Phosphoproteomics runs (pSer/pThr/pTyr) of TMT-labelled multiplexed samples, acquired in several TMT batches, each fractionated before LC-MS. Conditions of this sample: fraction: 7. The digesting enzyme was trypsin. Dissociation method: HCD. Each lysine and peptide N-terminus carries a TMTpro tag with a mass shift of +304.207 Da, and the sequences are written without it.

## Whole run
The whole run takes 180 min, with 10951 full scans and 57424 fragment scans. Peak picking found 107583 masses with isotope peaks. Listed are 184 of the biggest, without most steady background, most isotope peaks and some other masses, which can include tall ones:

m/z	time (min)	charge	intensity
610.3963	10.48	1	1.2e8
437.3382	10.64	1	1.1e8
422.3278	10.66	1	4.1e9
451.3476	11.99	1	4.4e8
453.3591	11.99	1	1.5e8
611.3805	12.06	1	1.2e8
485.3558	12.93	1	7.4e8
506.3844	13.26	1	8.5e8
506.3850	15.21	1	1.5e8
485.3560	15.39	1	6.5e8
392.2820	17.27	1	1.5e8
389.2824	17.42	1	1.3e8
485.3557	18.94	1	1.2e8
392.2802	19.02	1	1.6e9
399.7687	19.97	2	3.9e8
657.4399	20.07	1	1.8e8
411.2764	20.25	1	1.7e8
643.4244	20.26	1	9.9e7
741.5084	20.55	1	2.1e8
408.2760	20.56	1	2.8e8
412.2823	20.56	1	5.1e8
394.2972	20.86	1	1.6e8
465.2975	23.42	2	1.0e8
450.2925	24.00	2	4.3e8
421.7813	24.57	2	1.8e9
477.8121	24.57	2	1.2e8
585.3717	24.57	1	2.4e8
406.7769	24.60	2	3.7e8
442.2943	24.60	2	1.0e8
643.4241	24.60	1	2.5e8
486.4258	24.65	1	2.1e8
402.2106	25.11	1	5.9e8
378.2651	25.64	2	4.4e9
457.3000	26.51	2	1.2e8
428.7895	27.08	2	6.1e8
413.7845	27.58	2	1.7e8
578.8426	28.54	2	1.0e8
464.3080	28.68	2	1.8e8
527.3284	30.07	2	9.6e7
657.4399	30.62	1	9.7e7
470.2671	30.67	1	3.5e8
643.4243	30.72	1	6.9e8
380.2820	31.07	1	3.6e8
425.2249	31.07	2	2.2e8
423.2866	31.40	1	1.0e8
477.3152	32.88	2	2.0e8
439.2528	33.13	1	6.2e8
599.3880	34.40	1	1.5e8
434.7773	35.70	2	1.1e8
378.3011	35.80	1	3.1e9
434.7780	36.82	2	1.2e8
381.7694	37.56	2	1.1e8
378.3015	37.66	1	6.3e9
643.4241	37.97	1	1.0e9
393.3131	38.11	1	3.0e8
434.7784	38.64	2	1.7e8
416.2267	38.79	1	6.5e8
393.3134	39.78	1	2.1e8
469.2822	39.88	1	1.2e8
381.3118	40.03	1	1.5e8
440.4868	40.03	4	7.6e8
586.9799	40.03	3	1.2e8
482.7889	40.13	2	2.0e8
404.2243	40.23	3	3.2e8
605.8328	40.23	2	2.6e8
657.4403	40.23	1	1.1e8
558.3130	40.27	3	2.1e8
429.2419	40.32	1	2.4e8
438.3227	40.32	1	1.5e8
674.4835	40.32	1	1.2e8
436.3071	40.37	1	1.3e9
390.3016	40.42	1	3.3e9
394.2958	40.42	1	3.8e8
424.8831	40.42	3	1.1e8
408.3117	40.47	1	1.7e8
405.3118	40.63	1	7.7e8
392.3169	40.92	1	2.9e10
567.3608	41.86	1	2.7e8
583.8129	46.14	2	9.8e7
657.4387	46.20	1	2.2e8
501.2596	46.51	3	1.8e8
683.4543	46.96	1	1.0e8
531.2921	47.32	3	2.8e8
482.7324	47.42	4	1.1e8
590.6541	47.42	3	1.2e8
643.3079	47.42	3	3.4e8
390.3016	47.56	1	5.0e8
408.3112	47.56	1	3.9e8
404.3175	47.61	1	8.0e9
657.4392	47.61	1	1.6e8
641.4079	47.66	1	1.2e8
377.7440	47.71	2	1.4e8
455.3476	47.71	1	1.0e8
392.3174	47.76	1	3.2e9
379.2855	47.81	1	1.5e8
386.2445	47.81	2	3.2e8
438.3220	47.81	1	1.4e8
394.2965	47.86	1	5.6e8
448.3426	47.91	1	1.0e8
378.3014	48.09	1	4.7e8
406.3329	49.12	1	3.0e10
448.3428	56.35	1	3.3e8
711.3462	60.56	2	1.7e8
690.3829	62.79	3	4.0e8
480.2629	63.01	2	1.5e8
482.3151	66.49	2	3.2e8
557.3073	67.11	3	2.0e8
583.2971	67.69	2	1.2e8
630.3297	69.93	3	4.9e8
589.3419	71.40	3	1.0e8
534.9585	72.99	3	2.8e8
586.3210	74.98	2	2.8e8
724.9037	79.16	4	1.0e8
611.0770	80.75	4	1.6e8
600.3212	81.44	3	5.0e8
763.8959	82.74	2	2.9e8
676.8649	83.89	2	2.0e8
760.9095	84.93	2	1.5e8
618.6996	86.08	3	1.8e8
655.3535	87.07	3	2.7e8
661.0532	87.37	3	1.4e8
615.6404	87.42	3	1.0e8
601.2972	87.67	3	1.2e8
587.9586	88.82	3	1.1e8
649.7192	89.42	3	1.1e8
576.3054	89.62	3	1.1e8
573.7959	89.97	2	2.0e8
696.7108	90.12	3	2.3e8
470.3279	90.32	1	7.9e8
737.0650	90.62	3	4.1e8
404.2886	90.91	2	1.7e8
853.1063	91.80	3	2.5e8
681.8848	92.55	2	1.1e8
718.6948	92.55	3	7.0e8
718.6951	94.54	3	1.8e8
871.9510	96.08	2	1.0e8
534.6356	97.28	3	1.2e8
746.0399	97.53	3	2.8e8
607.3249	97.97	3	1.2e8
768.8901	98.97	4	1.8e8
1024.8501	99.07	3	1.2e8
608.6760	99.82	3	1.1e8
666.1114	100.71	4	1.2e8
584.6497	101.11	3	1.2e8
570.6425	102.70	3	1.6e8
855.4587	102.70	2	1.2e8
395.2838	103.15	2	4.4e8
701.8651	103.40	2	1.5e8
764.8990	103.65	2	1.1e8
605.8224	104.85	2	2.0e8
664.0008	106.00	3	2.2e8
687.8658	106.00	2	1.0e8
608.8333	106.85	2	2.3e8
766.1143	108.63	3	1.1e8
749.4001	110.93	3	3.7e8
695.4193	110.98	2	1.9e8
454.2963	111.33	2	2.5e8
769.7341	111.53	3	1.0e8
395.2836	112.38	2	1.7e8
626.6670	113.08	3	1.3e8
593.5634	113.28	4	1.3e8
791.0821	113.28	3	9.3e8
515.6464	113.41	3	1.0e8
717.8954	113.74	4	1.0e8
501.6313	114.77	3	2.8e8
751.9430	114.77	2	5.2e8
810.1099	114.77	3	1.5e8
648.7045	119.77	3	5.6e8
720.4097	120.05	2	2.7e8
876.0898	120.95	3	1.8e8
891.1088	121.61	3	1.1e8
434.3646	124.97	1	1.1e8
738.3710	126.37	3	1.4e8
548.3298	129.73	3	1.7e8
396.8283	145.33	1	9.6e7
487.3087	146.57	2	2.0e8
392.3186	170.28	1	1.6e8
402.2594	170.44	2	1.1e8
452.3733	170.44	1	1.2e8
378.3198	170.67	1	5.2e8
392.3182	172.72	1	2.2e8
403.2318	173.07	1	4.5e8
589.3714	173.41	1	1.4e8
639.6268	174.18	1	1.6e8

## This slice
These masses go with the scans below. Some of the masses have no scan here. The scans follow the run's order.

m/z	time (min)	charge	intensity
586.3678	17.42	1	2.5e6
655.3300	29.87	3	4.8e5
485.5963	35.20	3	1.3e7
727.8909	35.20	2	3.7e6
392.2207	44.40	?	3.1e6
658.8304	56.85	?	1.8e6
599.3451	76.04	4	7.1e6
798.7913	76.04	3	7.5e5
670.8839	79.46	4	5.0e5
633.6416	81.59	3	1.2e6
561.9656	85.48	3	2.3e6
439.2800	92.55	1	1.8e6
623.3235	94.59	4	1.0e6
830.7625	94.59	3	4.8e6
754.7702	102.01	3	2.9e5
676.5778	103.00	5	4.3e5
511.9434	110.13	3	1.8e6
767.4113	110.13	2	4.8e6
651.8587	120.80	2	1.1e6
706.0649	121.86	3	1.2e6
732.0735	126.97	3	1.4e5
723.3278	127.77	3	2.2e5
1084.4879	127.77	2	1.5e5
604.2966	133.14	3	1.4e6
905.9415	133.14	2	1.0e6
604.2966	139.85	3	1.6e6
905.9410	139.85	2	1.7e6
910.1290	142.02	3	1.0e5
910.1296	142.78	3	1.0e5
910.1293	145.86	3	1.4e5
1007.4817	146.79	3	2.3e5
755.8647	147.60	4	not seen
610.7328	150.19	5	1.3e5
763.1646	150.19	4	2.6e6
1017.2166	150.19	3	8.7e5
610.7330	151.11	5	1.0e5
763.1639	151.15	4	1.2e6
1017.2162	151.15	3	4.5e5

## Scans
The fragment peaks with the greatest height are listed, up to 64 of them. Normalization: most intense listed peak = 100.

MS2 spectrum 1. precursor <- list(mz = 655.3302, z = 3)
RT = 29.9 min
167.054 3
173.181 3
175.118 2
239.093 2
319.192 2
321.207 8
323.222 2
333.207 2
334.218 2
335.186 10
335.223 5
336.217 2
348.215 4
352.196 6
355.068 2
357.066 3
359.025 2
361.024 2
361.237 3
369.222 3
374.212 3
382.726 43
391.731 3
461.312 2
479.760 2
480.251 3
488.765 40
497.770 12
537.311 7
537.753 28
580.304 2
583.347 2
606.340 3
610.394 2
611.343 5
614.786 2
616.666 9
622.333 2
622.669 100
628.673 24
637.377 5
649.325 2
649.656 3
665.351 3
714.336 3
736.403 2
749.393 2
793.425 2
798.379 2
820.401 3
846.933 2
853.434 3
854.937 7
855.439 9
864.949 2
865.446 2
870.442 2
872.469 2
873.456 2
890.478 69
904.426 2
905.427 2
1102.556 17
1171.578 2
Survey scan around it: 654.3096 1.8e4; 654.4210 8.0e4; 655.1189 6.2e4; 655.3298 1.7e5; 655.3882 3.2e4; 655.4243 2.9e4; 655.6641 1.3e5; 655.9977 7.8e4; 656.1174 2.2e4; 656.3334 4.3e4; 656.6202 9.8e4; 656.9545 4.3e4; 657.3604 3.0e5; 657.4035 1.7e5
ID: RPHS[Phospho]PDPGAQPAPPR
Match confidence: 0.99
Identified fragments: 175.12 [y1]; 348.22 [b3 2+]; 352.20 [y3-NH3]; 369.22 [y3]; 382.73 [b4-H3PO4 2+]; 461.31 [b1]; 488.77 [b6-H3PO4 2+]; 537.31 [y5]; 537.75 [b6 2+]; 614.79 [b8 2+]; 622.67 [prec-H3PO4 3+]; 649.33 [prec-H2O 3+]; 649.66 [prec-NH3 3+]; 665.35 [b10-H3PO4 2+]; 714.34 [b10 2+]; 736.40 [y7]; 749.39 [b12-H3PO4 2+]; 793.43 [y8]; 798.38 [b12 2+]; 873.46 [y9-NH3]; 890.48 [y9]; 1102.56 [y11]; 1171.58 [y12-H3PO4]

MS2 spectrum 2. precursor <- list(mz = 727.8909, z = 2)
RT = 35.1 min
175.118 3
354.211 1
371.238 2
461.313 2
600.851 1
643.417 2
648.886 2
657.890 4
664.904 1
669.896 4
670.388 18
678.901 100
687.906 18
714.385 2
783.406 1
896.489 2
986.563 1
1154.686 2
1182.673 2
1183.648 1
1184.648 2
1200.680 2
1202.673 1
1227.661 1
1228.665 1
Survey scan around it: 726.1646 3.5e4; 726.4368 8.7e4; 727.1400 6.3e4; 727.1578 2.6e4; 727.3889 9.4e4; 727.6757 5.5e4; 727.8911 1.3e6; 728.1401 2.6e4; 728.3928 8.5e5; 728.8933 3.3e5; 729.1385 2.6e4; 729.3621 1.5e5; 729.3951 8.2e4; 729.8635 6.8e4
ID: RIS[Phospho]QSQPVR
Match confidence: 0.85
Identified fragments: 175.12 [y1]; 354.21 [y3-NH3]; 371.24 [y3]; 461.31 [b1]; 643.42 [b3-H3PO4]; 678.90 [prec-H3PO4 2+]; 714.39 [y6]; 783.41 [y7-H3PO4]; 896.49 [y8-H3PO4]; 986.56 [b6-H3PO4]; 1182.67 [b8-H3PO4]

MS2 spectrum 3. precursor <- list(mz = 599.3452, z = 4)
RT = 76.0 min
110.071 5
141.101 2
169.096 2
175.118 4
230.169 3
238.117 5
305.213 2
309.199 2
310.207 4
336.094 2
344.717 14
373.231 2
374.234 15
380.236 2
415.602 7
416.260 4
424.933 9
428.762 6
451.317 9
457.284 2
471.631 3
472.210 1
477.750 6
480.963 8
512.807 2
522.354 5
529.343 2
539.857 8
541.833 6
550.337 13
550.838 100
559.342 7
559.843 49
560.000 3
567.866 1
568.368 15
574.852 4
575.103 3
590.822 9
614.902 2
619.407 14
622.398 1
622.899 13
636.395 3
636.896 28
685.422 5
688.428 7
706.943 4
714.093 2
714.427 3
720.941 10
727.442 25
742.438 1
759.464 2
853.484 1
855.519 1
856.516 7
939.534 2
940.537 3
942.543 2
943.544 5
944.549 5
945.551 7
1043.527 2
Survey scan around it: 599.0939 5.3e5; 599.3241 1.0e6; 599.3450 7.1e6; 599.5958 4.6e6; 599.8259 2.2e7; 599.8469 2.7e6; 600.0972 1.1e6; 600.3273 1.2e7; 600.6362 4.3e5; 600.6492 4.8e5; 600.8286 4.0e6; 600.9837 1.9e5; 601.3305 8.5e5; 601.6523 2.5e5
ID: KLLDGHPAPAS[Phospho]PAK
Match confidence: 0.99
Identified fragments: 110.07 [immonium H]; 305.21 [intact tag]; 310.21 [y3 2+]; 336.09 [internal PAS[Phospho]]; 344.72 [y4-H3PO4 2+]; 380.24 [y5-H3PO4 2+]; 424.93 [b6 3+]; 428.76 [y6-H3PO4 2+]; 451.32 [y1]; 457.28 [b7 3+]; 477.75 [y6 2+]; 480.96 [b8 3+]; 512.81 [y8-H3PO4 2+]; 522.35 [y2]; 539.86 [b4 2+]; 568.37 [b5 2+]; 574.85 [prec-H3PO4 4+]; 575.10 [prec-H3PO4 4+ isotope]; 619.41 [y3]; 636.90 [b6 2+]; 685.42 [b7 2+]; 688.43 [y4-H3PO4]; 720.94 [b8 2+]; 759.46 [y5-H3PO4]; 856.52 [y6-H3PO4]

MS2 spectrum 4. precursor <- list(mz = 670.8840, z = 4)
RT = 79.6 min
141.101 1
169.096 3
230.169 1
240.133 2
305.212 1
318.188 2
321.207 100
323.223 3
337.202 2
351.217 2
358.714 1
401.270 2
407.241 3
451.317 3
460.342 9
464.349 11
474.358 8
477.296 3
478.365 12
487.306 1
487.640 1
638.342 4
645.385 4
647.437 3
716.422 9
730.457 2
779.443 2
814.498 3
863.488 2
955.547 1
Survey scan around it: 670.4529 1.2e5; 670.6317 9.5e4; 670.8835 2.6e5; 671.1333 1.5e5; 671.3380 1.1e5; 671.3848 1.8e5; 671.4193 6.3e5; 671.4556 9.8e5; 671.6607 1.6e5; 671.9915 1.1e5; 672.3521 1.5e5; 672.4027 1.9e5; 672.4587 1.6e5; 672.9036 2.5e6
ID: TAPAAPAAPAPAEKT[Phospho]PVK
Match confidence: 0.90
Identified fragments: 305.21 [intact tag]; 451.32 [y1]; 477.30 [b2]; 645.39 [b4]; 647.44 [y3]; 716.42 [b5]; 730.46 [y8-H3PO4 2+]; 779.44 [y8 2+]; 814.50 [y10-H3PO4 2+]; 863.49 [y10 2+]; 955.55 [b8]

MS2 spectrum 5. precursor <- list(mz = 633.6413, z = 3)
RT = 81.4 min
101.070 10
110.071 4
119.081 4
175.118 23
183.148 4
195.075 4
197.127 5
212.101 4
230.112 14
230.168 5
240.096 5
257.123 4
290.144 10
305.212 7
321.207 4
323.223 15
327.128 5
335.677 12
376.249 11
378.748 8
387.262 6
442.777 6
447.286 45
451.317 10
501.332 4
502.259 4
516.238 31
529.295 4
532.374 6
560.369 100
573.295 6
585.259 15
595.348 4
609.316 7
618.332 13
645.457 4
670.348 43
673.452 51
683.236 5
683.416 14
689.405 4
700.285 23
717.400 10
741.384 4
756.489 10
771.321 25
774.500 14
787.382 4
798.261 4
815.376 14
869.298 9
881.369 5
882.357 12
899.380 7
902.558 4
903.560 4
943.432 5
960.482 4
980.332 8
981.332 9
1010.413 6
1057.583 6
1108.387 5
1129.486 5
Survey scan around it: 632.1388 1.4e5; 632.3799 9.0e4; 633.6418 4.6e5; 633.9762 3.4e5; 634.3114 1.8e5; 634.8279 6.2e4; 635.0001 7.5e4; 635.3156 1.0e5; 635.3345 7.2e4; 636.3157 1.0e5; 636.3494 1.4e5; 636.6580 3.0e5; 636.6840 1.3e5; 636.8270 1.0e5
ID: AALLTQQADS[Phospho]PEDR
Match confidence: 0.99
Identified fragments: 101.07 [immonium Q]; 175.12 [y1]; 212.10 [internal TQ-H2O]; 230.11 [internal TQ]; 257.12 [internal QQ]; 290.14 [y2]; 305.21 [intact tag]; 376.25 [b1]; 447.29 [b2]; 516.24 [y4]; 532.37 [a3]; 560.37 [b3]; 585.26 [y5-H3PO4]; 645.46 [a4]; 673.45 [b4]; 683.24 [y5]; 700.29 [y6-H3PO4]; 756.49 [b5-H2O]; 771.32 [y7-H3PO4]; 774.50 [b5]; 798.26 [y6]; 869.30 [y7]; 899.38 [y8-H3PO4]; 902.56 [b6]; 903.56 [b6 isotope]; 980.33 [y8-NH3]; 981.33 [y8-NH3 isotope]; 1108.39 [y9-NH3]

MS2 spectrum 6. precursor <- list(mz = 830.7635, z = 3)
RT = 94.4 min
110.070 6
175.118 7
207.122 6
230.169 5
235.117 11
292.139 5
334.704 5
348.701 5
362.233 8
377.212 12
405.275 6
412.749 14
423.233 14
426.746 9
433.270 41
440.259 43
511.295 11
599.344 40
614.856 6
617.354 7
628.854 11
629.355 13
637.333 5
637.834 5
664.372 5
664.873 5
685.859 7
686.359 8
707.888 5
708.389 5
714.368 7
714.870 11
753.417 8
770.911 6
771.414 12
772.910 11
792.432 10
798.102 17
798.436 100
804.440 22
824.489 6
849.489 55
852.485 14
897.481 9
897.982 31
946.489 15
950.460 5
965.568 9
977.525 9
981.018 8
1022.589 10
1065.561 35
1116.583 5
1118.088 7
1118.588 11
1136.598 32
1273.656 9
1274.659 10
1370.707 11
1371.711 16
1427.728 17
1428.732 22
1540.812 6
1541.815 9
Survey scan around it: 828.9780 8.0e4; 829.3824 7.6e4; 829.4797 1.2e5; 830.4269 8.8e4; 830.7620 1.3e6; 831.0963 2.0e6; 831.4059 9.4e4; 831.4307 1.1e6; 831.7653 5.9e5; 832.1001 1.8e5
ID: GAPS[Phospho]PGVLGPHASEPQLAPPAR
Match confidence: 0.95
Identified fragments: 110.07 [immonium H]; 175.12 [y1]; 207.12 [internal PH-CO]; 235.12 [internal PH]; 292.14 [internal GPH]; 362.23 [b1]; 405.28 [a2]; 423.23 [y4-NH3]; 433.27 [b2]; 440.26 [y4]; 511.30 [y5]; 599.34 [b4-H3PO4]; 628.85 [b11-H3PO4 2+]; 629.36 [b11-H3PO4 2+ isotope]; 637.33 [y12 2+]; 637.83 [y12 2+ isotope]; 664.37 [b12-H3PO4 2+]; 664.87 [b12-H3PO4 2+ isotope]; 685.86 [y13 2+]; 686.36 [y13 2+ isotope]; 707.89 [b13-H3PO4 2+]; 708.39 [b13-H3PO4 2+ isotope]; 714.37 [y14 2+]; 714.87 [y14 2+ isotope]; 753.42 [b6-H3PO4]; 770.91 [y15 2+]; 798.10 [prec-H3PO4 3+]; 849.49 [y8]; 852.49 [b7-H3PO4]; 897.48 [y18 2+]; 950.46 [b7]; 965.57 [b8-H3PO4]; 1022.59 [b9-H3PO4]; 1065.56 [y10]; 1118.59 [y11-H2O]; 1136.60 [y11]; 1273.66 [y12]; 1274.66 [y12 isotope]; 1370.71 [y13]; 1371.71 [y13 isotope]; 1427.73 [y14]; 1428.73 [y14 isotope]; 1540.81 [y15]; 1541.82 [y15 isotope]

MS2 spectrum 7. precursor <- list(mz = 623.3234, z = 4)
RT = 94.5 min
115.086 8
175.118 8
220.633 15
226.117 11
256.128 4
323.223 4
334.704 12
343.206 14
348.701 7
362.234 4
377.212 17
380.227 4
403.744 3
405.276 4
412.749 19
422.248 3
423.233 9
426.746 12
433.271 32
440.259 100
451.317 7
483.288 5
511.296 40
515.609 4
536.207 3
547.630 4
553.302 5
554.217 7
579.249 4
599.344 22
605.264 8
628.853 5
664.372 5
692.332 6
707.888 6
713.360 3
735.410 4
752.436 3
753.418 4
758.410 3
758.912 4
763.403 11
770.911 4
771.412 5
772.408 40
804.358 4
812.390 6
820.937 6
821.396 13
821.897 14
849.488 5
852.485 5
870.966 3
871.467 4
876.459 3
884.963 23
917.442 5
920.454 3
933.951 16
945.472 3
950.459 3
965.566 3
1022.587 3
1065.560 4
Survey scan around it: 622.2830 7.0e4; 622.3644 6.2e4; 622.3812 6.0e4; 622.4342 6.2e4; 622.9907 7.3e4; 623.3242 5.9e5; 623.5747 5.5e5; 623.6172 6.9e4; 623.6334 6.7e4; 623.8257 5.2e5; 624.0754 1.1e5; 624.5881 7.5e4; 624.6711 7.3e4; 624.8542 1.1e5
The same neutral mass as scan 6, in a different charge state and at about the same time. Shared peaks include that scan's b2, b7, y1, y4, y5, y8, y10 and y15 2+.
ID: GAPS[Phospho]PGVLGPHASEPQLAPPAR
Match confidence: 0.98
Identified fragments: 175.12 [y1]; 220.63 [y4 2+]; 226.12 [internal PQ]; 343.21 [y3]; 362.23 [b1]; 405.28 [a2]; 422.25 [y4-H2O]; 423.23 [y4-NH3]; 433.27 [b2]; 440.26 [y4]; 511.30 [y5]; 599.34 [b4-H3PO4]; 628.85 [b11-H3PO4 2+]; 664.37 [b12-H3PO4 2+]; 707.89 [b13-H3PO4 2+]; 713.36 [b12 2+]; 735.41 [y7-NH3]; 752.44 [y7]; 753.42 [b6-H3PO4]; 770.91 [y15 2+]; 771.41 [y15 2+ isotope]; 772.41 [b14-H3PO4 2+]; 812.39 [b14-H2O 2+]; 820.94 [b15-H3PO4 2+]; 821.40 [b14 2+]; 821.90 [b14 2+ isotope]; 849.49 [y8]; 852.49 [b7-H3PO4]; 884.96 [b16-H3PO4 2+]; 933.95 [b16 2+]; 950.46 [b7]; 965.57 [b8-H3PO4]; 1022.59 [b9-H3PO4]; 1065.56 [y10]

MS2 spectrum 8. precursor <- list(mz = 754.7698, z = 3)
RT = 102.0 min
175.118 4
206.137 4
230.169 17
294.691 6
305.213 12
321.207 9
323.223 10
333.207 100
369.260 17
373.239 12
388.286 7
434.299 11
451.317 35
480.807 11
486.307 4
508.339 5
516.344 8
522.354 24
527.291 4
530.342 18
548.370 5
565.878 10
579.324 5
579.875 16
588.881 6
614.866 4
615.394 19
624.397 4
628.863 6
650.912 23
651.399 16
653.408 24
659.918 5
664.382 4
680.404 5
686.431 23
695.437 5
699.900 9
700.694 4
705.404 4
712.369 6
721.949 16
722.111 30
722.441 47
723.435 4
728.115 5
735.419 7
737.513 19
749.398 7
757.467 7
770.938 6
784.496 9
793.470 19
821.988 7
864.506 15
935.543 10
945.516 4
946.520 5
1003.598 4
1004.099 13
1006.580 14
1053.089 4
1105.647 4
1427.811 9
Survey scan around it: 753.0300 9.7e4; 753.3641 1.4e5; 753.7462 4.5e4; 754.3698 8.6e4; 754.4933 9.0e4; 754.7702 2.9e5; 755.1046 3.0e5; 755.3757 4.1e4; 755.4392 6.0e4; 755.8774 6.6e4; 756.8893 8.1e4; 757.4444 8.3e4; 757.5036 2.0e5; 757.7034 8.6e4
ID: KPGS[Phospho]VVAAAAAEAK
Match confidence: 0.98
Identified fragments: 305.21 [intact tag]; 369.26 [b1 2+]; 451.32 [y1]; 480.81 [b4-H3PO4 2+]; 522.35 [y2]; 530.34 [b5-H3PO4 2+]; 579.32 [b5 2+]; 579.88 [b6-H3PO4 2+]; 615.39 [b7-H3PO4 2+]; 628.86 [b6 2+]; 650.91 [b8-H3PO4 2+]; 651.40 [y3]; 664.38 [b7 2+]; 686.43 [b9-H3PO4 2+]; 699.90 [b8 2+]; 705.40 [y4-NH3]; 721.95 [b10-H3PO4 2+]; 722.11 [prec-H3PO4 3+]; 722.44 [prec-H3PO4 3+ isotope]; 735.42 [b9 2+]; 737.51 [b1]; 757.47 [b11-H3PO4 2+]; 770.94 [b10 2+]; 793.47 [y5]; 821.99 [b12-H3PO4 2+]; 864.51 [y6]; 935.54 [y7]; 1006.58 [y8]; 1105.65 [y9]; 1427.81 [y13-H3PO4]

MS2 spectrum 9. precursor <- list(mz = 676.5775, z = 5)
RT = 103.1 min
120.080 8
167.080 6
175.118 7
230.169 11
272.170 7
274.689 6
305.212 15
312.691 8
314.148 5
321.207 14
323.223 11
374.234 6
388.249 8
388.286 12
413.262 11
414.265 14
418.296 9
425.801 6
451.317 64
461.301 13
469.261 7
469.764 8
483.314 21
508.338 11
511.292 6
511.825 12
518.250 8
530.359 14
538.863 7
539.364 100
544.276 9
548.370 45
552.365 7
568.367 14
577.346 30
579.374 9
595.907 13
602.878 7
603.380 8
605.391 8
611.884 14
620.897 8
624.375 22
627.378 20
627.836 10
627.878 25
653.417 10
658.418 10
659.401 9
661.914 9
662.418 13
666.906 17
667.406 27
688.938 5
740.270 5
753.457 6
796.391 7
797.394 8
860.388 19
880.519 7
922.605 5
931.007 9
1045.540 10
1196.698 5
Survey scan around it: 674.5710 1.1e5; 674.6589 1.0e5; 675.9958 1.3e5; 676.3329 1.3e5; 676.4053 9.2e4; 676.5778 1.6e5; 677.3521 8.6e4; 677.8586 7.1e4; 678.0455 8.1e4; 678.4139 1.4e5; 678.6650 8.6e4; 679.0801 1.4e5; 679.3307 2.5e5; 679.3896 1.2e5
ID: LKN[Deamidated]GLS[Phospho]QPSEEEADIPKPK at M+1
Match confidence: 0.90
Identified fragments: 274.69 [y2 2+]; 305.21 [intact tag]; 418.30 [b1]; 425.80 [b2 2+]; 451.32 [y1]; 483.31 [b3 2+]; 511.83 [b4 2+]; 530.36 [y2-H2O]; 539.36 [y4 2+]; 548.37 [y2]; 568.37 [b5 2+]; 595.91 [y5 2+]; 602.88 [b6-H3PO4 2+]; 603.38 [b6-H3PO4 2+ isotope]; 653.42 [y6 2+]; 666.91 [b7-H3PO4 2+]; 667.41 [b7-H3PO4 2+ isotope]; 688.94 [y7 2+]; 753.46 [y8 2+]; 1045.54 [b14-H3PO4 2+]

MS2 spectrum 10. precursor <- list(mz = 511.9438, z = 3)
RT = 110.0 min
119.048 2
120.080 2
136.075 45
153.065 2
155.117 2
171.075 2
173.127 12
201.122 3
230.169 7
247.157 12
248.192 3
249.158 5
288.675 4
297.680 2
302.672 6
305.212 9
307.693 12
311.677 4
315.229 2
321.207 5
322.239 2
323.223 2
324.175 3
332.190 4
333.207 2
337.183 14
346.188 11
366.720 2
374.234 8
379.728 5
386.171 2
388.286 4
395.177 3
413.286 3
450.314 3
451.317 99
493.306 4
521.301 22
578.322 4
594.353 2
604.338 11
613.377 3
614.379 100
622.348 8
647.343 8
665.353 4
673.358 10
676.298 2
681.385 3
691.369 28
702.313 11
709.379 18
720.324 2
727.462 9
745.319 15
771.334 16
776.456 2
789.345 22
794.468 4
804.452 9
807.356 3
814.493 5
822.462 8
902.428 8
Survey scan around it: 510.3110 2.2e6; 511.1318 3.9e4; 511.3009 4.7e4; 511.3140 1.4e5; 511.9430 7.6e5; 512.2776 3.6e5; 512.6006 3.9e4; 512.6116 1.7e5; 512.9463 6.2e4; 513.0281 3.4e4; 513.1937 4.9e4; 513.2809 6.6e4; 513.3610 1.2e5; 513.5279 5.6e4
ID: S[Phospho]FTSLYK
Match confidence: 0.98
Identified fragments: 120.08 [immonium F]; 136.08 [immonium Y]; 173.13 [internal SL-CO]; 201.12 [internal SL]; 305.21 [intact tag]; 307.69 [y2 2+]; 451.32 [y1]; 521.30 [b2-H3PO4]; 614.38 [y2]; 622.35 [b3-H3PO4]; 702.31 [b3-H2O]; 709.38 [b4-H3PO4]; 720.32 [b3]; 727.46 [y3]; 789.35 [b4-H2O]; 807.36 [b4]; 814.49 [y4]; 822.46 [b5-H3PO4]; 902.43 [b5-H2O]

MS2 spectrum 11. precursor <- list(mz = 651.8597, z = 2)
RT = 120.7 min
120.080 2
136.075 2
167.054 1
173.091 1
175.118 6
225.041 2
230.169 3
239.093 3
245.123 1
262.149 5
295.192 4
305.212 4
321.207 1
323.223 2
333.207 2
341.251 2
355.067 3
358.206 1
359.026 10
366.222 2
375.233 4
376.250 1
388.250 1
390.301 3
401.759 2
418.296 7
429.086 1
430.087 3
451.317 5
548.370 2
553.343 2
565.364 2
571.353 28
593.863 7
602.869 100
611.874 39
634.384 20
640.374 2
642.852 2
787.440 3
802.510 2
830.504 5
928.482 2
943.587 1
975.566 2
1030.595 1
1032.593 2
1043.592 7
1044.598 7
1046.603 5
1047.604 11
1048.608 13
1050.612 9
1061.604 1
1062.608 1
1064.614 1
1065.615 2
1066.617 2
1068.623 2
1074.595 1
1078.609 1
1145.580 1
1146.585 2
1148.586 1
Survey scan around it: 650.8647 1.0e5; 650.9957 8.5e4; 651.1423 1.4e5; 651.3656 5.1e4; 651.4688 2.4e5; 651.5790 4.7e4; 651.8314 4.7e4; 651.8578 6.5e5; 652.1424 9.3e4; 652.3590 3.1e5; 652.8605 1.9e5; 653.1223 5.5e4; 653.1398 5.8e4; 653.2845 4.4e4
ID: LFS[Phospho]PVISR
Match confidence: 0.99
Identified fragments: 120.08 [immonium F]; 175.12 [y1]; 245.12 [y2-NH3]; 262.15 [y2]; 305.21 [intact tag]; 358.21 [y3-NH3]; 375.23 [y3]; 390.30 [a1]; 418.30 [b1]; 553.34 [y5-H2O]; 565.36 [b2]; 571.35 [y5]; 602.87 [prec-H3PO4 2+]; 634.38 [b3-H3PO4]; 640.37 [y6-H3PO4]; 642.85 [prec-H2O 2+]; 787.44 [y7-H3PO4]; 830.50 [b5-H3PO4]; 928.48 [b5]; 943.59 [b6-H3PO4]

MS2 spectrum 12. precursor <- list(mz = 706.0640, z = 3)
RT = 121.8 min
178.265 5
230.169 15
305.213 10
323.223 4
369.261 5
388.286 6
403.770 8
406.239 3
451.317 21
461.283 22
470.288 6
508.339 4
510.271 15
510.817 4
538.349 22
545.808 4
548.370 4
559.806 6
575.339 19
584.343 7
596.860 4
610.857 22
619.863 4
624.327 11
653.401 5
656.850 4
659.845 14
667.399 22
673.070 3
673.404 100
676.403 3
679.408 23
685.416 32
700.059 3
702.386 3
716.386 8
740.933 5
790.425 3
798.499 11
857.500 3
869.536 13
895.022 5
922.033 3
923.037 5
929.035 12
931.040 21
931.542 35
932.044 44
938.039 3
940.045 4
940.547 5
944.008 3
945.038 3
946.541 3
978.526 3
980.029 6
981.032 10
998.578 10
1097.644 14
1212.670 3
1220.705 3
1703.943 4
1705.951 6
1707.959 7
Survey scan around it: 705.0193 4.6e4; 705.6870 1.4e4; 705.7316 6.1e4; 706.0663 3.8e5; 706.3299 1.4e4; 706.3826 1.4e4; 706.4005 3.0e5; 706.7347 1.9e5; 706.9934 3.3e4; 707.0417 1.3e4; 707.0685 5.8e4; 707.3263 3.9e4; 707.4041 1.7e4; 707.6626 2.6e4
ID: KS[Phospho]DVEAIFSK
Match confidence: 0.99
Identified fragments: 305.21 [intact tag]; 369.26 [b1 2+]; 403.77 [b2-H3PO4 2+]; 451.32 [y1]; 461.28 [b3-H3PO4 2+]; 510.27 [b3 2+]; 510.82 [b4-H3PO4 2+]; 538.35 [y2]; 559.81 [b4 2+]; 575.34 [b5-H3PO4 2+]; 610.86 [b6-H3PO4 2+]; 624.33 [b5 2+]; 659.85 [b6 2+]; 667.40 [y3-H2O]; 673.40 [prec-H3PO4 3+]; 685.42 [y3]; 700.06 [prec-H2O 3+]; 716.39 [b7 2+]; 740.93 [b8-H3PO4 2+]; 798.50 [y4]; 869.54 [y5]; 998.58 [y6]; 1097.64 [y7]; 1212.67 [y8]; 1220.71 [b6-H3PO4]

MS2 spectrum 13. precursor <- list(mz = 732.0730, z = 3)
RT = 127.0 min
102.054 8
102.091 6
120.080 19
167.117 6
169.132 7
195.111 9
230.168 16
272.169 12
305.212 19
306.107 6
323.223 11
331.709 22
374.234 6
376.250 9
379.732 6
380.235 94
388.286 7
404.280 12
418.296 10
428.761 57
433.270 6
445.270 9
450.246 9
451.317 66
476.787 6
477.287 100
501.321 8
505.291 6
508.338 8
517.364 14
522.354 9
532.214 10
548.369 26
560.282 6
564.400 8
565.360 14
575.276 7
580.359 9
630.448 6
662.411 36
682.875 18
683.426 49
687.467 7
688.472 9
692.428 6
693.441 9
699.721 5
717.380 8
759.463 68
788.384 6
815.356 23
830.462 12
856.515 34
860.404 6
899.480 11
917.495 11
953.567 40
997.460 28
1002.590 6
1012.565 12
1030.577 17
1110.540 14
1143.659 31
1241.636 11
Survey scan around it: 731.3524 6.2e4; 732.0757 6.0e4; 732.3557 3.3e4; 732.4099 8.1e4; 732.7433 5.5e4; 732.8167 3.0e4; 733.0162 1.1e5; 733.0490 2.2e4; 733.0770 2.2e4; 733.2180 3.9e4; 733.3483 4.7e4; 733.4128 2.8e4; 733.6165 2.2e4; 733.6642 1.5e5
ID: ASGT[Phospho]GGLSLLPPPPGGK
Match confidence: 0.50
Other contenders: AS[Phospho]GTGGLSLLPPPPGGK (prob. 0.50)
Positional isomers that this scan does not fully resolve.
Identified fragments for the leading candidate: 167.12 [internal PP-CO]; 195.11 [internal PP]; 305.21 [intact tag]; 331.71 [y4 2+]; 376.25 [b1]; 380.24 [y5 2+]; 428.76 [y6 2+]; 445.27 [b2-H2O]; 451.32 [y1]; 477.29 [y7 2+]; 508.34 [y2]; 565.36 [y3]; 662.41 [y4]; 717.38 [b6-H3PO4]; 759.46 [y5]; 815.36 [b6]; 830.46 [b7-H3PO4]; 856.52 [y6]; 917.50 [b8-H3PO4]; 953.57 [y7]; 997.46 [b8-H2O]; 1030.58 [b9-H3PO4]; 1110.54 [b9-H2O]; 1143.66 [b10-H3PO4]; 1241.64 [b10]

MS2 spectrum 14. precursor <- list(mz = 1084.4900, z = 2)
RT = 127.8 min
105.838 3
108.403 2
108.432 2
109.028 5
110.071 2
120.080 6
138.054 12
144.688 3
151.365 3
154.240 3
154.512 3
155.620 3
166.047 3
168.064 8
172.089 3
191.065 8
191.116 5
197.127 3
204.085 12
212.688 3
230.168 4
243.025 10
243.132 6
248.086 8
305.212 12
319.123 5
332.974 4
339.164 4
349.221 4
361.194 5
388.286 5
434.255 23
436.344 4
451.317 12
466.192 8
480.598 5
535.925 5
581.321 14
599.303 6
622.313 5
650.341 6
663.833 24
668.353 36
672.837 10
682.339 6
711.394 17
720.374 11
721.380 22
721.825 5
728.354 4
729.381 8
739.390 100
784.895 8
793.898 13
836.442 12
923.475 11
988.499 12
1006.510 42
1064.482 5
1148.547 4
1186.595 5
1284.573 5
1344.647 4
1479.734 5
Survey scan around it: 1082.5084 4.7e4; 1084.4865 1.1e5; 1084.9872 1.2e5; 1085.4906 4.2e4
ID: EFSAPST[Phospho]PTGTLEFAGGD
Match confidence: 0.95
Identified fragments: 120.08 [immonium F]; 191.07 [y2]; 243.13 [internal LE]; 248.09 [y3]; 305.21 [intact tag]; 319.12 [y4]; 434.26 [b1]; 466.19 [y5]; 581.32 [b2]; 599.30 [internal PTGTLE]; 650.34 [b3-H2O]; 668.35 [b3]; 711.39 [a4]; 721.38 [b4-H2O]; 739.39 [b4]; 836.44 [b5]; 923.48 [b6]; 1006.51 [b7-H3PO4]; 1064.48 [y11]; 1284.57 [b9-H2O]

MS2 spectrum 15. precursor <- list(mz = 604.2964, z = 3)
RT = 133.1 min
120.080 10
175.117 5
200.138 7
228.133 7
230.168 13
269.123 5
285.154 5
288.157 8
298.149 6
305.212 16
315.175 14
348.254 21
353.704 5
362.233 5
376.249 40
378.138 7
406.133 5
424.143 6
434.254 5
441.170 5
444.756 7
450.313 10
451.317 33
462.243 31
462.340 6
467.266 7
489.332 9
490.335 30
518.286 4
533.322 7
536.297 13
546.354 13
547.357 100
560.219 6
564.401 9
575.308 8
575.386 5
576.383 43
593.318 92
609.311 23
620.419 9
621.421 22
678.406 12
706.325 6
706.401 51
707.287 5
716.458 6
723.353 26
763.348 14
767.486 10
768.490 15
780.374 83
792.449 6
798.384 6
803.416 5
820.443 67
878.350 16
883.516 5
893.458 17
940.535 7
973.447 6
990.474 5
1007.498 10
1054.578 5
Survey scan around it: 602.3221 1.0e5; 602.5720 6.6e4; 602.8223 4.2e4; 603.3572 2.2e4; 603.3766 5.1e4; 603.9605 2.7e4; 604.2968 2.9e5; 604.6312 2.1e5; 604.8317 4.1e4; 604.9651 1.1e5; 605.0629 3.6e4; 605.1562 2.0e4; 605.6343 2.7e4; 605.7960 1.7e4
ID: GSSGLNLGNFFAS[Phospho]R
Match confidence: 0.98
Identified fragments: 120.08 [immonium F]; 175.12 [y1]; 200.14 [internal LN-CO]; 228.13 [internal LN]; 285.15 [internal GLN]; 305.21 [intact tag]; 315.18 [y3-H3PO4]; 362.23 [b1]; 462.24 [y4-H3PO4]; 518.29 [b3-H2O]; 536.30 [b3]; 560.22 [y4]; 575.31 [b4-H2O]; 593.32 [b4]; 609.31 [y5-H3PO4]; 678.41 [a5]; 706.40 [b5]; 707.29 [y5]; 723.35 [y6-H3PO4]; 780.37 [y7-H3PO4]; 792.45 [a6]; 803.42 [b6-NH3]; 820.44 [b6]; 878.35 [y7]; 893.46 [y8-H3PO4]; 1007.50 [y9-H3PO4]

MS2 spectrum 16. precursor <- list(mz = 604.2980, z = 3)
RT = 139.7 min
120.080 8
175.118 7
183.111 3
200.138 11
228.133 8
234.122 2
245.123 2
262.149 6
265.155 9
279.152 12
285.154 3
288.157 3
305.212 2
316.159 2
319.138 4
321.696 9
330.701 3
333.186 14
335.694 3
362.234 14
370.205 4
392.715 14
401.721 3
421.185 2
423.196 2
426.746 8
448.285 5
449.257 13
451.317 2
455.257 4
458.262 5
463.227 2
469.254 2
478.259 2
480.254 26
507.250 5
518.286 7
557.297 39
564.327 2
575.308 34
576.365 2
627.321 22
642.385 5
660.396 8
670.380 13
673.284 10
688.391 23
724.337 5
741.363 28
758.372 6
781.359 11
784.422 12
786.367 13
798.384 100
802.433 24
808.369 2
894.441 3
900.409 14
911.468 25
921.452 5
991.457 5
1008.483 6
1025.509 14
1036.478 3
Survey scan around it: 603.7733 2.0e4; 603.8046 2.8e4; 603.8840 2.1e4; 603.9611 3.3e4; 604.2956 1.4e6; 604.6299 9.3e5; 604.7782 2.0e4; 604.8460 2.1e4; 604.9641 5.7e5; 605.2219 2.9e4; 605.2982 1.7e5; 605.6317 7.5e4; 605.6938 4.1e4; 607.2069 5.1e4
ID: GSS[Phospho]GLNLGNFFASR
Match confidence: 0.85
Other contenders: GS[Phospho]SGLNLGNFFASR (prob. 0.15)
Positional isomers that this scan does not fully resolve.
Identified fragments for the leading candidate: 120.08 [immonium F]; 175.12 [y1]; 200.14 [internal LN-CO]; 228.13 [internal LN]; 245.12 [y2-NH3]; 262.15 [y2]; 285.15 [internal GLN]; 305.21 [intact tag]; 316.16 [y3-NH3]; 319.14 [internal GNF]; 333.19 [y3]; 362.23 [b1]; 463.23 [y4-NH3]; 480.25 [y4]; 518.29 [b3-H3PO4]; 575.31 [b4-H3PO4]; 627.32 [y5]; 673.28 [b4]; 688.39 [b5-H3PO4]; 724.34 [y6-NH3]; 741.36 [y6]; 758.37 [a5]; 781.36 [y7-NH3]; 786.37 [b5]; 798.38 [y7]; 802.43 [b6-H3PO4]; 894.44 [y8-NH3]; 900.41 [b6]; 911.47 [y8]; 1008.48 [y9-NH3]; 1025.51 [y9]

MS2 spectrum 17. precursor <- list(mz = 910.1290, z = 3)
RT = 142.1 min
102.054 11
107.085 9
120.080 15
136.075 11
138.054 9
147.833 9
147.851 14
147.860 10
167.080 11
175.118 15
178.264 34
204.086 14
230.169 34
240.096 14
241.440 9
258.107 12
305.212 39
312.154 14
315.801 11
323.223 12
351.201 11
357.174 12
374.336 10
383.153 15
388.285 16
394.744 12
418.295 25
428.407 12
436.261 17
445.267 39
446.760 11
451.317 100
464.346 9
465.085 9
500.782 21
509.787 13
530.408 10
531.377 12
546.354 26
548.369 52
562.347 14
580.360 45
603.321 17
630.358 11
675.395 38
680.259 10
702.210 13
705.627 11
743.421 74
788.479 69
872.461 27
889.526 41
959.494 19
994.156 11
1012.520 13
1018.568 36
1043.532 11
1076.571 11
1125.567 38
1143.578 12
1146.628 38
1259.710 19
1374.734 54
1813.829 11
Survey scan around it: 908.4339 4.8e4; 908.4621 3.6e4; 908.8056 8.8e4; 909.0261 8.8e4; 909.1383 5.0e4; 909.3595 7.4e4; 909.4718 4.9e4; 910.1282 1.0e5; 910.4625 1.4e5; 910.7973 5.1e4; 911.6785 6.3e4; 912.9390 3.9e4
ID: IQEITEQLDIT[Phospho]TSEYEK
Match confidence: 0.50
Other contenders: IQEITEQLDITT[Phospho]SEYEK (prob. 0.45)
Positional isomers that this scan does not fully resolve.
Identified fragments for the leading candidate: 102.05 [immonium E]; 136.08 [immonium Y]; 240.10 [internal QE-H2O]; 258.11 [internal QE]; 305.21 [intact tag]; 357.17 [internal QLD]; 418.30 [b1]; 451.32 [y1]; 546.35 [b2]; 562.35 [y2-H2O]; 580.36 [y2]; 675.40 [b3]; 743.42 [y3]; 788.48 [b4]; 872.46 [y4]; 889.53 [b5]; 959.49 [y5]; 1018.57 [b6]; 1143.58 [y7-H3PO4]; 1146.63 [b7]; 1259.71 [b8]; 1374.73 [b9]

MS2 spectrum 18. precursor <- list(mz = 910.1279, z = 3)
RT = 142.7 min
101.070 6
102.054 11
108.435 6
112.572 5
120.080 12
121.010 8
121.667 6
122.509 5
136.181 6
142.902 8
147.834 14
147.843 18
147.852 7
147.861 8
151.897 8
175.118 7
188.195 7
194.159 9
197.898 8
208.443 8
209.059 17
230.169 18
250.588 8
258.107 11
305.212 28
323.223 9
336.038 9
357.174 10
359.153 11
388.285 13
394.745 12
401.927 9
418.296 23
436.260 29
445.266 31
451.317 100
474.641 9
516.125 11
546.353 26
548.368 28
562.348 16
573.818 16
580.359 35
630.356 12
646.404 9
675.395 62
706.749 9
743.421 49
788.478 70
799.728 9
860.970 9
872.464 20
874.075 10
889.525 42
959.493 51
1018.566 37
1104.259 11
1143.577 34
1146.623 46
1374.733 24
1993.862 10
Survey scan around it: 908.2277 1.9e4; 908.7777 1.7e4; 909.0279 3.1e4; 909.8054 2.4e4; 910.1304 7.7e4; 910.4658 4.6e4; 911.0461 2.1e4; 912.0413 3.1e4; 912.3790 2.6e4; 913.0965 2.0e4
ID: IQEITEQLDIT[Phospho]TSEYEK
Match confidence: 0.55
Other contenders: IQEITEQLDITT[Phospho]SEYEK (prob. 0.40)
Positional isomers that this scan does not fully resolve.
Identified fragments for the leading candidate: 101.07 [immonium Q]; 102.05 [immonium E]; 258.11 [internal QE]; 305.21 [intact tag]; 357.17 [internal QLD]; 359.15 [internal TEQ]; 418.30 [b1]; 451.32 [y1]; 546.35 [b2]; 562.35 [y2-H2O]; 580.36 [y2]; 675.40 [b3]; 743.42 [y3]; 788.48 [b4]; 872.46 [y4]; 889.53 [b5]; 959.49 [y5]; 1018.57 [b6]; 1143.58 [y7-H3PO4]; 1146.62 [b7]; 1374.73 [b9]

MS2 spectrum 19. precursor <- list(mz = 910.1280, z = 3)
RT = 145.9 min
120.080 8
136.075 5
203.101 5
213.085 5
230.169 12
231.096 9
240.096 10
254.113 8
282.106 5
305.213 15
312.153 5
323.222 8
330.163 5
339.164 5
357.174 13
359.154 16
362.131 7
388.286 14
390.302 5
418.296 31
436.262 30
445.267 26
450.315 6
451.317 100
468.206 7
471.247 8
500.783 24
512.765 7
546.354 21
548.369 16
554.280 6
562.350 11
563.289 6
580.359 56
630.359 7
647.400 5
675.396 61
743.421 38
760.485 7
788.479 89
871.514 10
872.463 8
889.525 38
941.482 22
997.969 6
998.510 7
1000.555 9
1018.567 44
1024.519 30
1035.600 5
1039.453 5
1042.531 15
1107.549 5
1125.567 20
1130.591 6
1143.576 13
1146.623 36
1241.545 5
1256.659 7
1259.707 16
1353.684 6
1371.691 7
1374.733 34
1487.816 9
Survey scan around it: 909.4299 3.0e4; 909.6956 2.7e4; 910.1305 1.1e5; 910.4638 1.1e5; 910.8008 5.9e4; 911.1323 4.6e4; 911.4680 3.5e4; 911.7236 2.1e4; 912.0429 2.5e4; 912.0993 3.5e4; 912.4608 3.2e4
ID: IQEITEQLDITTS[Phospho]EYEK
Match confidence: 0.99
Identified fragments: 136.08 [immonium Y]; 203.10 [internal TT]; 213.09 [internal TE-H2O]; 231.10 [internal TE]; 305.21 [intact tag]; 312.15 [internal DIT-H2O]; 330.16 [internal DIT]; 357.17 [internal QLD]; 359.15 [internal TEQ]; 390.30 [a1]; 418.30 [b1]; 451.32 [y1]; 471.25 [y5-H3PO4 2+]; 546.35 [b2]; 562.35 [y2-H2O]; 580.36 [y2]; 647.40 [a3]; 675.40 [b3]; 743.42 [y3]; 760.49 [a4]; 788.48 [b4]; 871.51 [b5-H2O]; 872.46 [y4]; 889.53 [b5]; 941.48 [y5-H3PO4]; 1000.56 [b6-H2O]; 1018.57 [b6]; 1039.45 [y5]; 1042.53 [y6-H3PO4]; 1143.58 [y7-H3PO4]; 1146.62 [b7]; 1241.55 [y7]; 1256.66 [y8-H3PO4]; 1259.71 [b8]; 1371.69 [y9-H3PO4]; 1374.73 [b9]; 1487.82 [b10]

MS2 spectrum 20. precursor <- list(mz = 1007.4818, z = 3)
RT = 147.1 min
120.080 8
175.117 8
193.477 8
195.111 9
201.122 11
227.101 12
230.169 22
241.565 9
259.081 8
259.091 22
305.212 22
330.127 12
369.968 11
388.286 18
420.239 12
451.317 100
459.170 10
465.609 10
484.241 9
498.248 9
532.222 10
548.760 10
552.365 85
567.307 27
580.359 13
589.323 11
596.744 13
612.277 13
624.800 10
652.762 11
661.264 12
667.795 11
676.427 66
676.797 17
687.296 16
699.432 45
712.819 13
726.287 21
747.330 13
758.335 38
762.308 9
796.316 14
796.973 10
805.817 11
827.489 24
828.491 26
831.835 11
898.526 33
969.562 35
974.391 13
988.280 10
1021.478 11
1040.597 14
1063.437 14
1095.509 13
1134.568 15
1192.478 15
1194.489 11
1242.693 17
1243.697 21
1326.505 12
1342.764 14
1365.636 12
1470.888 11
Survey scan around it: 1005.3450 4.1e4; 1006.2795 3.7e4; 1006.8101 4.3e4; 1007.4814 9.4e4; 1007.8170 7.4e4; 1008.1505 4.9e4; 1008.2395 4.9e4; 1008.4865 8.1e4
ID: S[Phospho]GSAASM[Oxidation]AEEEASAVTTAAAQFTK
Match confidence: 0.55
Other contenders: SGS[Phospho]AASM[Oxidation]AEEEASAVTTAAAQFTK (prob. 0.45)
Positional isomers that this scan does not fully resolve.
Identified fragments for the leading candidate: 120.08 [immonium F]; 201.12 [internal VT]; 259.09 [internal EE]; 305.21 [intact tag]; 330.13 [internal AEE]; 451.32 [y1]; 459.17 [internal AEEE]; 552.37 [y2]; 589.32 [b4-H3PO4]; 687.30 [b4]; 699.43 [y3]; 758.34 [b5]; 827.49 [y4]; 828.49 [y4 isotope]; 898.53 [y5]; 969.56 [y6]; 974.39 [b7-H2O]; 1040.60 [y7]; 1063.44 [b8]; 1192.48 [b9]; 1242.69 [y9]; 1243.70 [y9 isotope]

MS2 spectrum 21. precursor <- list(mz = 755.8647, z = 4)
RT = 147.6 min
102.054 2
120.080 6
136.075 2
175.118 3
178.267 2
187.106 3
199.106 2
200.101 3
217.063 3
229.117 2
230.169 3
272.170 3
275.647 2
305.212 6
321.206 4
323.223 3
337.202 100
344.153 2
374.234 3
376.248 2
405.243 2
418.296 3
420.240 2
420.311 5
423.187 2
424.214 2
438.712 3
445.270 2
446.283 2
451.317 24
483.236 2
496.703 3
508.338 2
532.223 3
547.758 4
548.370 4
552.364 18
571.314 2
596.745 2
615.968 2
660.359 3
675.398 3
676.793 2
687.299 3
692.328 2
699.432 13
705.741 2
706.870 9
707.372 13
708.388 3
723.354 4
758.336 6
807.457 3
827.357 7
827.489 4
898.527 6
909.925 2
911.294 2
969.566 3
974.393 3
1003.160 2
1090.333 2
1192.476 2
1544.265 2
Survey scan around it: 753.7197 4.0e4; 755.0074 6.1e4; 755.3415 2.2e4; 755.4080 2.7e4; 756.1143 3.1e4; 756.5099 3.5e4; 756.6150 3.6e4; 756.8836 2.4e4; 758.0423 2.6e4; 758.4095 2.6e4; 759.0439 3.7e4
ID: S[Phospho]GSAASM[Oxidation]AEEEASAVTTAAAQFTK
Match confidence: 0.45
Other contenders: SGS[Phospho]AASM[Oxidation]AEEEASAVTTAAAQFTK (prob. 0.45)
Positional isomers that this scan does not fully resolve.
Identified fragments for the leading candidate: 102.05 [immonium E]; 120.08 [immonium F]; 305.21 [intact tag]; 405.24 [y4-H2O 2+]; 451.32 [y1]; 552.36 [y2]; 660.36 [b5-H3PO4]; 687.30 [b4]; 699.43 [y3]; 758.34 [b5]; 827.36 [b6-H2O]; 827.49 [y4]; 898.53 [y5]; 969.57 [y6]; 974.39 [b7-H2O]; 1192.48 [b9]

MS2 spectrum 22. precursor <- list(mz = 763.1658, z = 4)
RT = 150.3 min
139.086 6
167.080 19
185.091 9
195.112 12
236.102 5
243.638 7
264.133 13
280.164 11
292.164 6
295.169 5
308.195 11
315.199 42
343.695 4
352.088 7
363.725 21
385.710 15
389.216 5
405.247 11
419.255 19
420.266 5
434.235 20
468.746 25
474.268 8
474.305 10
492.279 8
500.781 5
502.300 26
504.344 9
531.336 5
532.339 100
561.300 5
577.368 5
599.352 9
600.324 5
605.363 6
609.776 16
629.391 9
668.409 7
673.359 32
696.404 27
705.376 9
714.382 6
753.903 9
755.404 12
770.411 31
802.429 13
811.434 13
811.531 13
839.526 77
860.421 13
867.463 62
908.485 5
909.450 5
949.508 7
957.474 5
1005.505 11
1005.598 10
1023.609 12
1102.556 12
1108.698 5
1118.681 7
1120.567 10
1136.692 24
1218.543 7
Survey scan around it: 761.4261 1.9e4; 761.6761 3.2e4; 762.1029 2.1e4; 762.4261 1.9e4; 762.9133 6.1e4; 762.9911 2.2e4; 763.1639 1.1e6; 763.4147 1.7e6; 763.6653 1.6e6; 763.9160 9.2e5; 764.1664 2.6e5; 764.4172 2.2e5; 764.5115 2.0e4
ID: NLPPLPSLPPPPPPLPSS[Phospho]PPPTSVNR
Match confidence: 0.95
Identified fragments: 167.08 [internal PS-H2O]; 185.09 [internal PS]; 195.11 [internal PP]; 292.16 [internal PPP]; 308.20 [internal LPP]; 352.09 [internal PSS[Phospho]]; 385.71 [y7 2+]; 389.22 [internal PPPP]; 405.25 [internal PPLP]; 419.26 [b1]; 434.24 [y8 2+]; 468.75 [y9-H3PO4 2+]; 492.28 [internal PPLPS]; 502.30 [internal PPPPL]; 504.34 [a2]; 532.34 [b2]; 599.35 [internal PPPPPL]; 605.36 [internal PPLPSL]; 609.78 [y11 2+]; 629.39 [b3]; 673.36 [y6]; 714.38 [y14-H3PO4 2+]; 770.41 [y7]; 811.43 [y16-H3PO4 2+]; 811.53 [a5]; 839.53 [b5]; 860.42 [y16 2+]; 867.46 [y8]; 908.49 [y18-H3PO4 2+]; 957.47 [y18 2+]; 1005.51 [y19-NH3 2+]; 1005.60 [b7-H2O]; 1023.61 [b7]; 1108.70 [a8]; 1118.68 [b8-H2O]; 1120.57 [y11-H3PO4]; 1136.69 [b8]; 1218.54 [y11]

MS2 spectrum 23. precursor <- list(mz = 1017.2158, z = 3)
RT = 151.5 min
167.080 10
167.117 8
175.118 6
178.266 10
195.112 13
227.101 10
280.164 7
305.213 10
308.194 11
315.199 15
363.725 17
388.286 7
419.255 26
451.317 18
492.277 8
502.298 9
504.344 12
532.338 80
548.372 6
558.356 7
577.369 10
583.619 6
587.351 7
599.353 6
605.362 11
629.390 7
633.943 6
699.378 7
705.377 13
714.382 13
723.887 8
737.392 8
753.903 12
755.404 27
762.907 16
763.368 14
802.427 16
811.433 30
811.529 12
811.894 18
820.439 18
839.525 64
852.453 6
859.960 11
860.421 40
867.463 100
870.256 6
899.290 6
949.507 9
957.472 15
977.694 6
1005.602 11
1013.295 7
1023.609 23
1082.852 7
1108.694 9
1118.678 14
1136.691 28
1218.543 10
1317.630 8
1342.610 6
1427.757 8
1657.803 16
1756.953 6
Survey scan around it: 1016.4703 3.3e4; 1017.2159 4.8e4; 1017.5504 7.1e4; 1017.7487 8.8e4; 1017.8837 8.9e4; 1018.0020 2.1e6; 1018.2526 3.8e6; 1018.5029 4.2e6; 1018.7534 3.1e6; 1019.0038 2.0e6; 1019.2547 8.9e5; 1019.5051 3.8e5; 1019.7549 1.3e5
Same neutral mass as scan 22, at another charge. Shared peaks include that scan's b3, b5, b7, b8, y8, y11, y16 2+ and y18 2+.
ID: NLPPLPSLPPPPPPLPSS[Phospho]PPPTSVNR
Match confidence: 0.85
Other contenders: NLPPLPSLPPPPPPLPS[Phospho]SPPPTSVNR (prob. 0.15)
Positional isomers that this scan does not fully resolve.
Identified fragments for the leading candidate: 167.12 [internal PP-CO]; 175.12 [y1]; 195.11 [internal PP]; 305.21 [intact tag]; 308.19 [internal LPP]; 419.26 [b1]; 492.28 [internal PPLPS]; 502.30 [internal PPPPL]; 504.34 [a2]; 532.34 [b2]; 599.35 [internal PPPPPL]; 605.36 [internal PPLPSL]; 629.39 [b3]; 714.38 [y14-H3PO4 2+]; 762.91 [y15-H3PO4 2+]; 763.37 [y14 2+]; 811.43 [y16-H3PO4 2+]; 811.53 [a5]; 811.89 [y15 2+]; 839.53 [b5]; 859.96 [y17-H3PO4 2+]; 860.42 [y16 2+]; 867.46 [y8]; 957.47 [y18 2+]; 1005.60 [b7-H2O]; 1023.61 [b7]; 1108.69 [a8]; 1118.68 [b8-H2O]; 1136.69 [b8]; 1218.54 [y11]; 1427.76 [y14-H3PO4]

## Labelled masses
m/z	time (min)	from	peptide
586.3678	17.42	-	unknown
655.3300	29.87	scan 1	RPHS[Phospho]PDPGAQPAPPR
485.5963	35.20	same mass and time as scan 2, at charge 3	RIS[Phospho]QSQPVR
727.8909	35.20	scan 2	RIS[Phospho]QSQPVR
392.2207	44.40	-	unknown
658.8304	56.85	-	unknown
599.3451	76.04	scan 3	KLLDGHPAPAS[Phospho]PAK
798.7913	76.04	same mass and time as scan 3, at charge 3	KLLDGHPAPAS[Phospho]PAK
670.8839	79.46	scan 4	TAPAAPAAPAPAEKT[Phospho]PVK
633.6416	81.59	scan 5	AALLTQQADS[Phospho]PEDR
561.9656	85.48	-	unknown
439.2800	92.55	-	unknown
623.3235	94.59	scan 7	GAPS[Phospho]PGVLGPHASEPQLAPPAR
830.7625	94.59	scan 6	GAPS[Phospho]PGVLGPHASEPQLAPPAR
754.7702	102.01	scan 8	KPGS[Phospho]VVAAAAAEAK
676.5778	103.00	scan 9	LKN[Deamidated]GLS[Phospho]QPSEEEADIPKPK at M+1
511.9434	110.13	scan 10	S[Phospho]FTSLYK
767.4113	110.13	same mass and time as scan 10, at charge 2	S[Phospho]FTSLYK
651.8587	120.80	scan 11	LFS[Phospho]PVISR
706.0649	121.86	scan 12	KS[Phospho]DVEAIFSK
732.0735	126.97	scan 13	ASGT[Phospho]GGLSLLPPPPGGK (site uncertain)
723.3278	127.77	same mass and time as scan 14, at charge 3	EFSAPST[Phospho]PTGTLEFAGGD
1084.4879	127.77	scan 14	EFSAPST[Phospho]PTGTLEFAGGD
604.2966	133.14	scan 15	GSSGLNLGNFFAS[Phospho]R
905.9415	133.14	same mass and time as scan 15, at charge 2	GSSGLNLGNFFAS[Phospho]R
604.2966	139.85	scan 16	GSS[Phospho]GLNLGNFFASR (site uncertain)
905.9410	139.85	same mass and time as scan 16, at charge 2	GSS[Phospho]GLNLGNFFASR (site uncertain)
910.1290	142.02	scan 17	IQEITEQLDIT[Phospho]TSEYEK (site uncertain)
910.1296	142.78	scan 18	IQEITEQLDIT[Phospho]TSEYEK (site uncertain)
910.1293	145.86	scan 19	IQEITEQLDITTS[Phospho]EYEK
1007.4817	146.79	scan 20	S[Phospho]GSAASM[Oxidation]AEEEASAVTTAAAQFTK (site uncertain)
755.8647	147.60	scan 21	S[Phospho]GSAASM[Oxidation]AEEEASAVTTAAAQFTK (site uncertain)
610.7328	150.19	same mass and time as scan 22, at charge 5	NLPPLPSLPPPPPPLPSS[Phospho]PPPTSVNR
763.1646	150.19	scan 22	NLPPLPSLPPPPPPLPSS[Phospho]PPPTSVNR
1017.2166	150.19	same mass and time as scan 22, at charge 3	NLPPLPSLPPPPPPLPSS[Phospho]PPPTSVNR
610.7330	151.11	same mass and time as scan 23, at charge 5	NLPPLPSLPPPPPPLPSS[Phospho]PPPTSVNR (site uncertain)
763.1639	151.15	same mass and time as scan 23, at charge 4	NLPPLPSLPPPPPPLPSS[Phospho]PPPTSVNR (site uncertain)
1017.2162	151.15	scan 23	NLPPLPSLPPPPPPLPSS[Phospho]PPPTSVNR (site uncertain)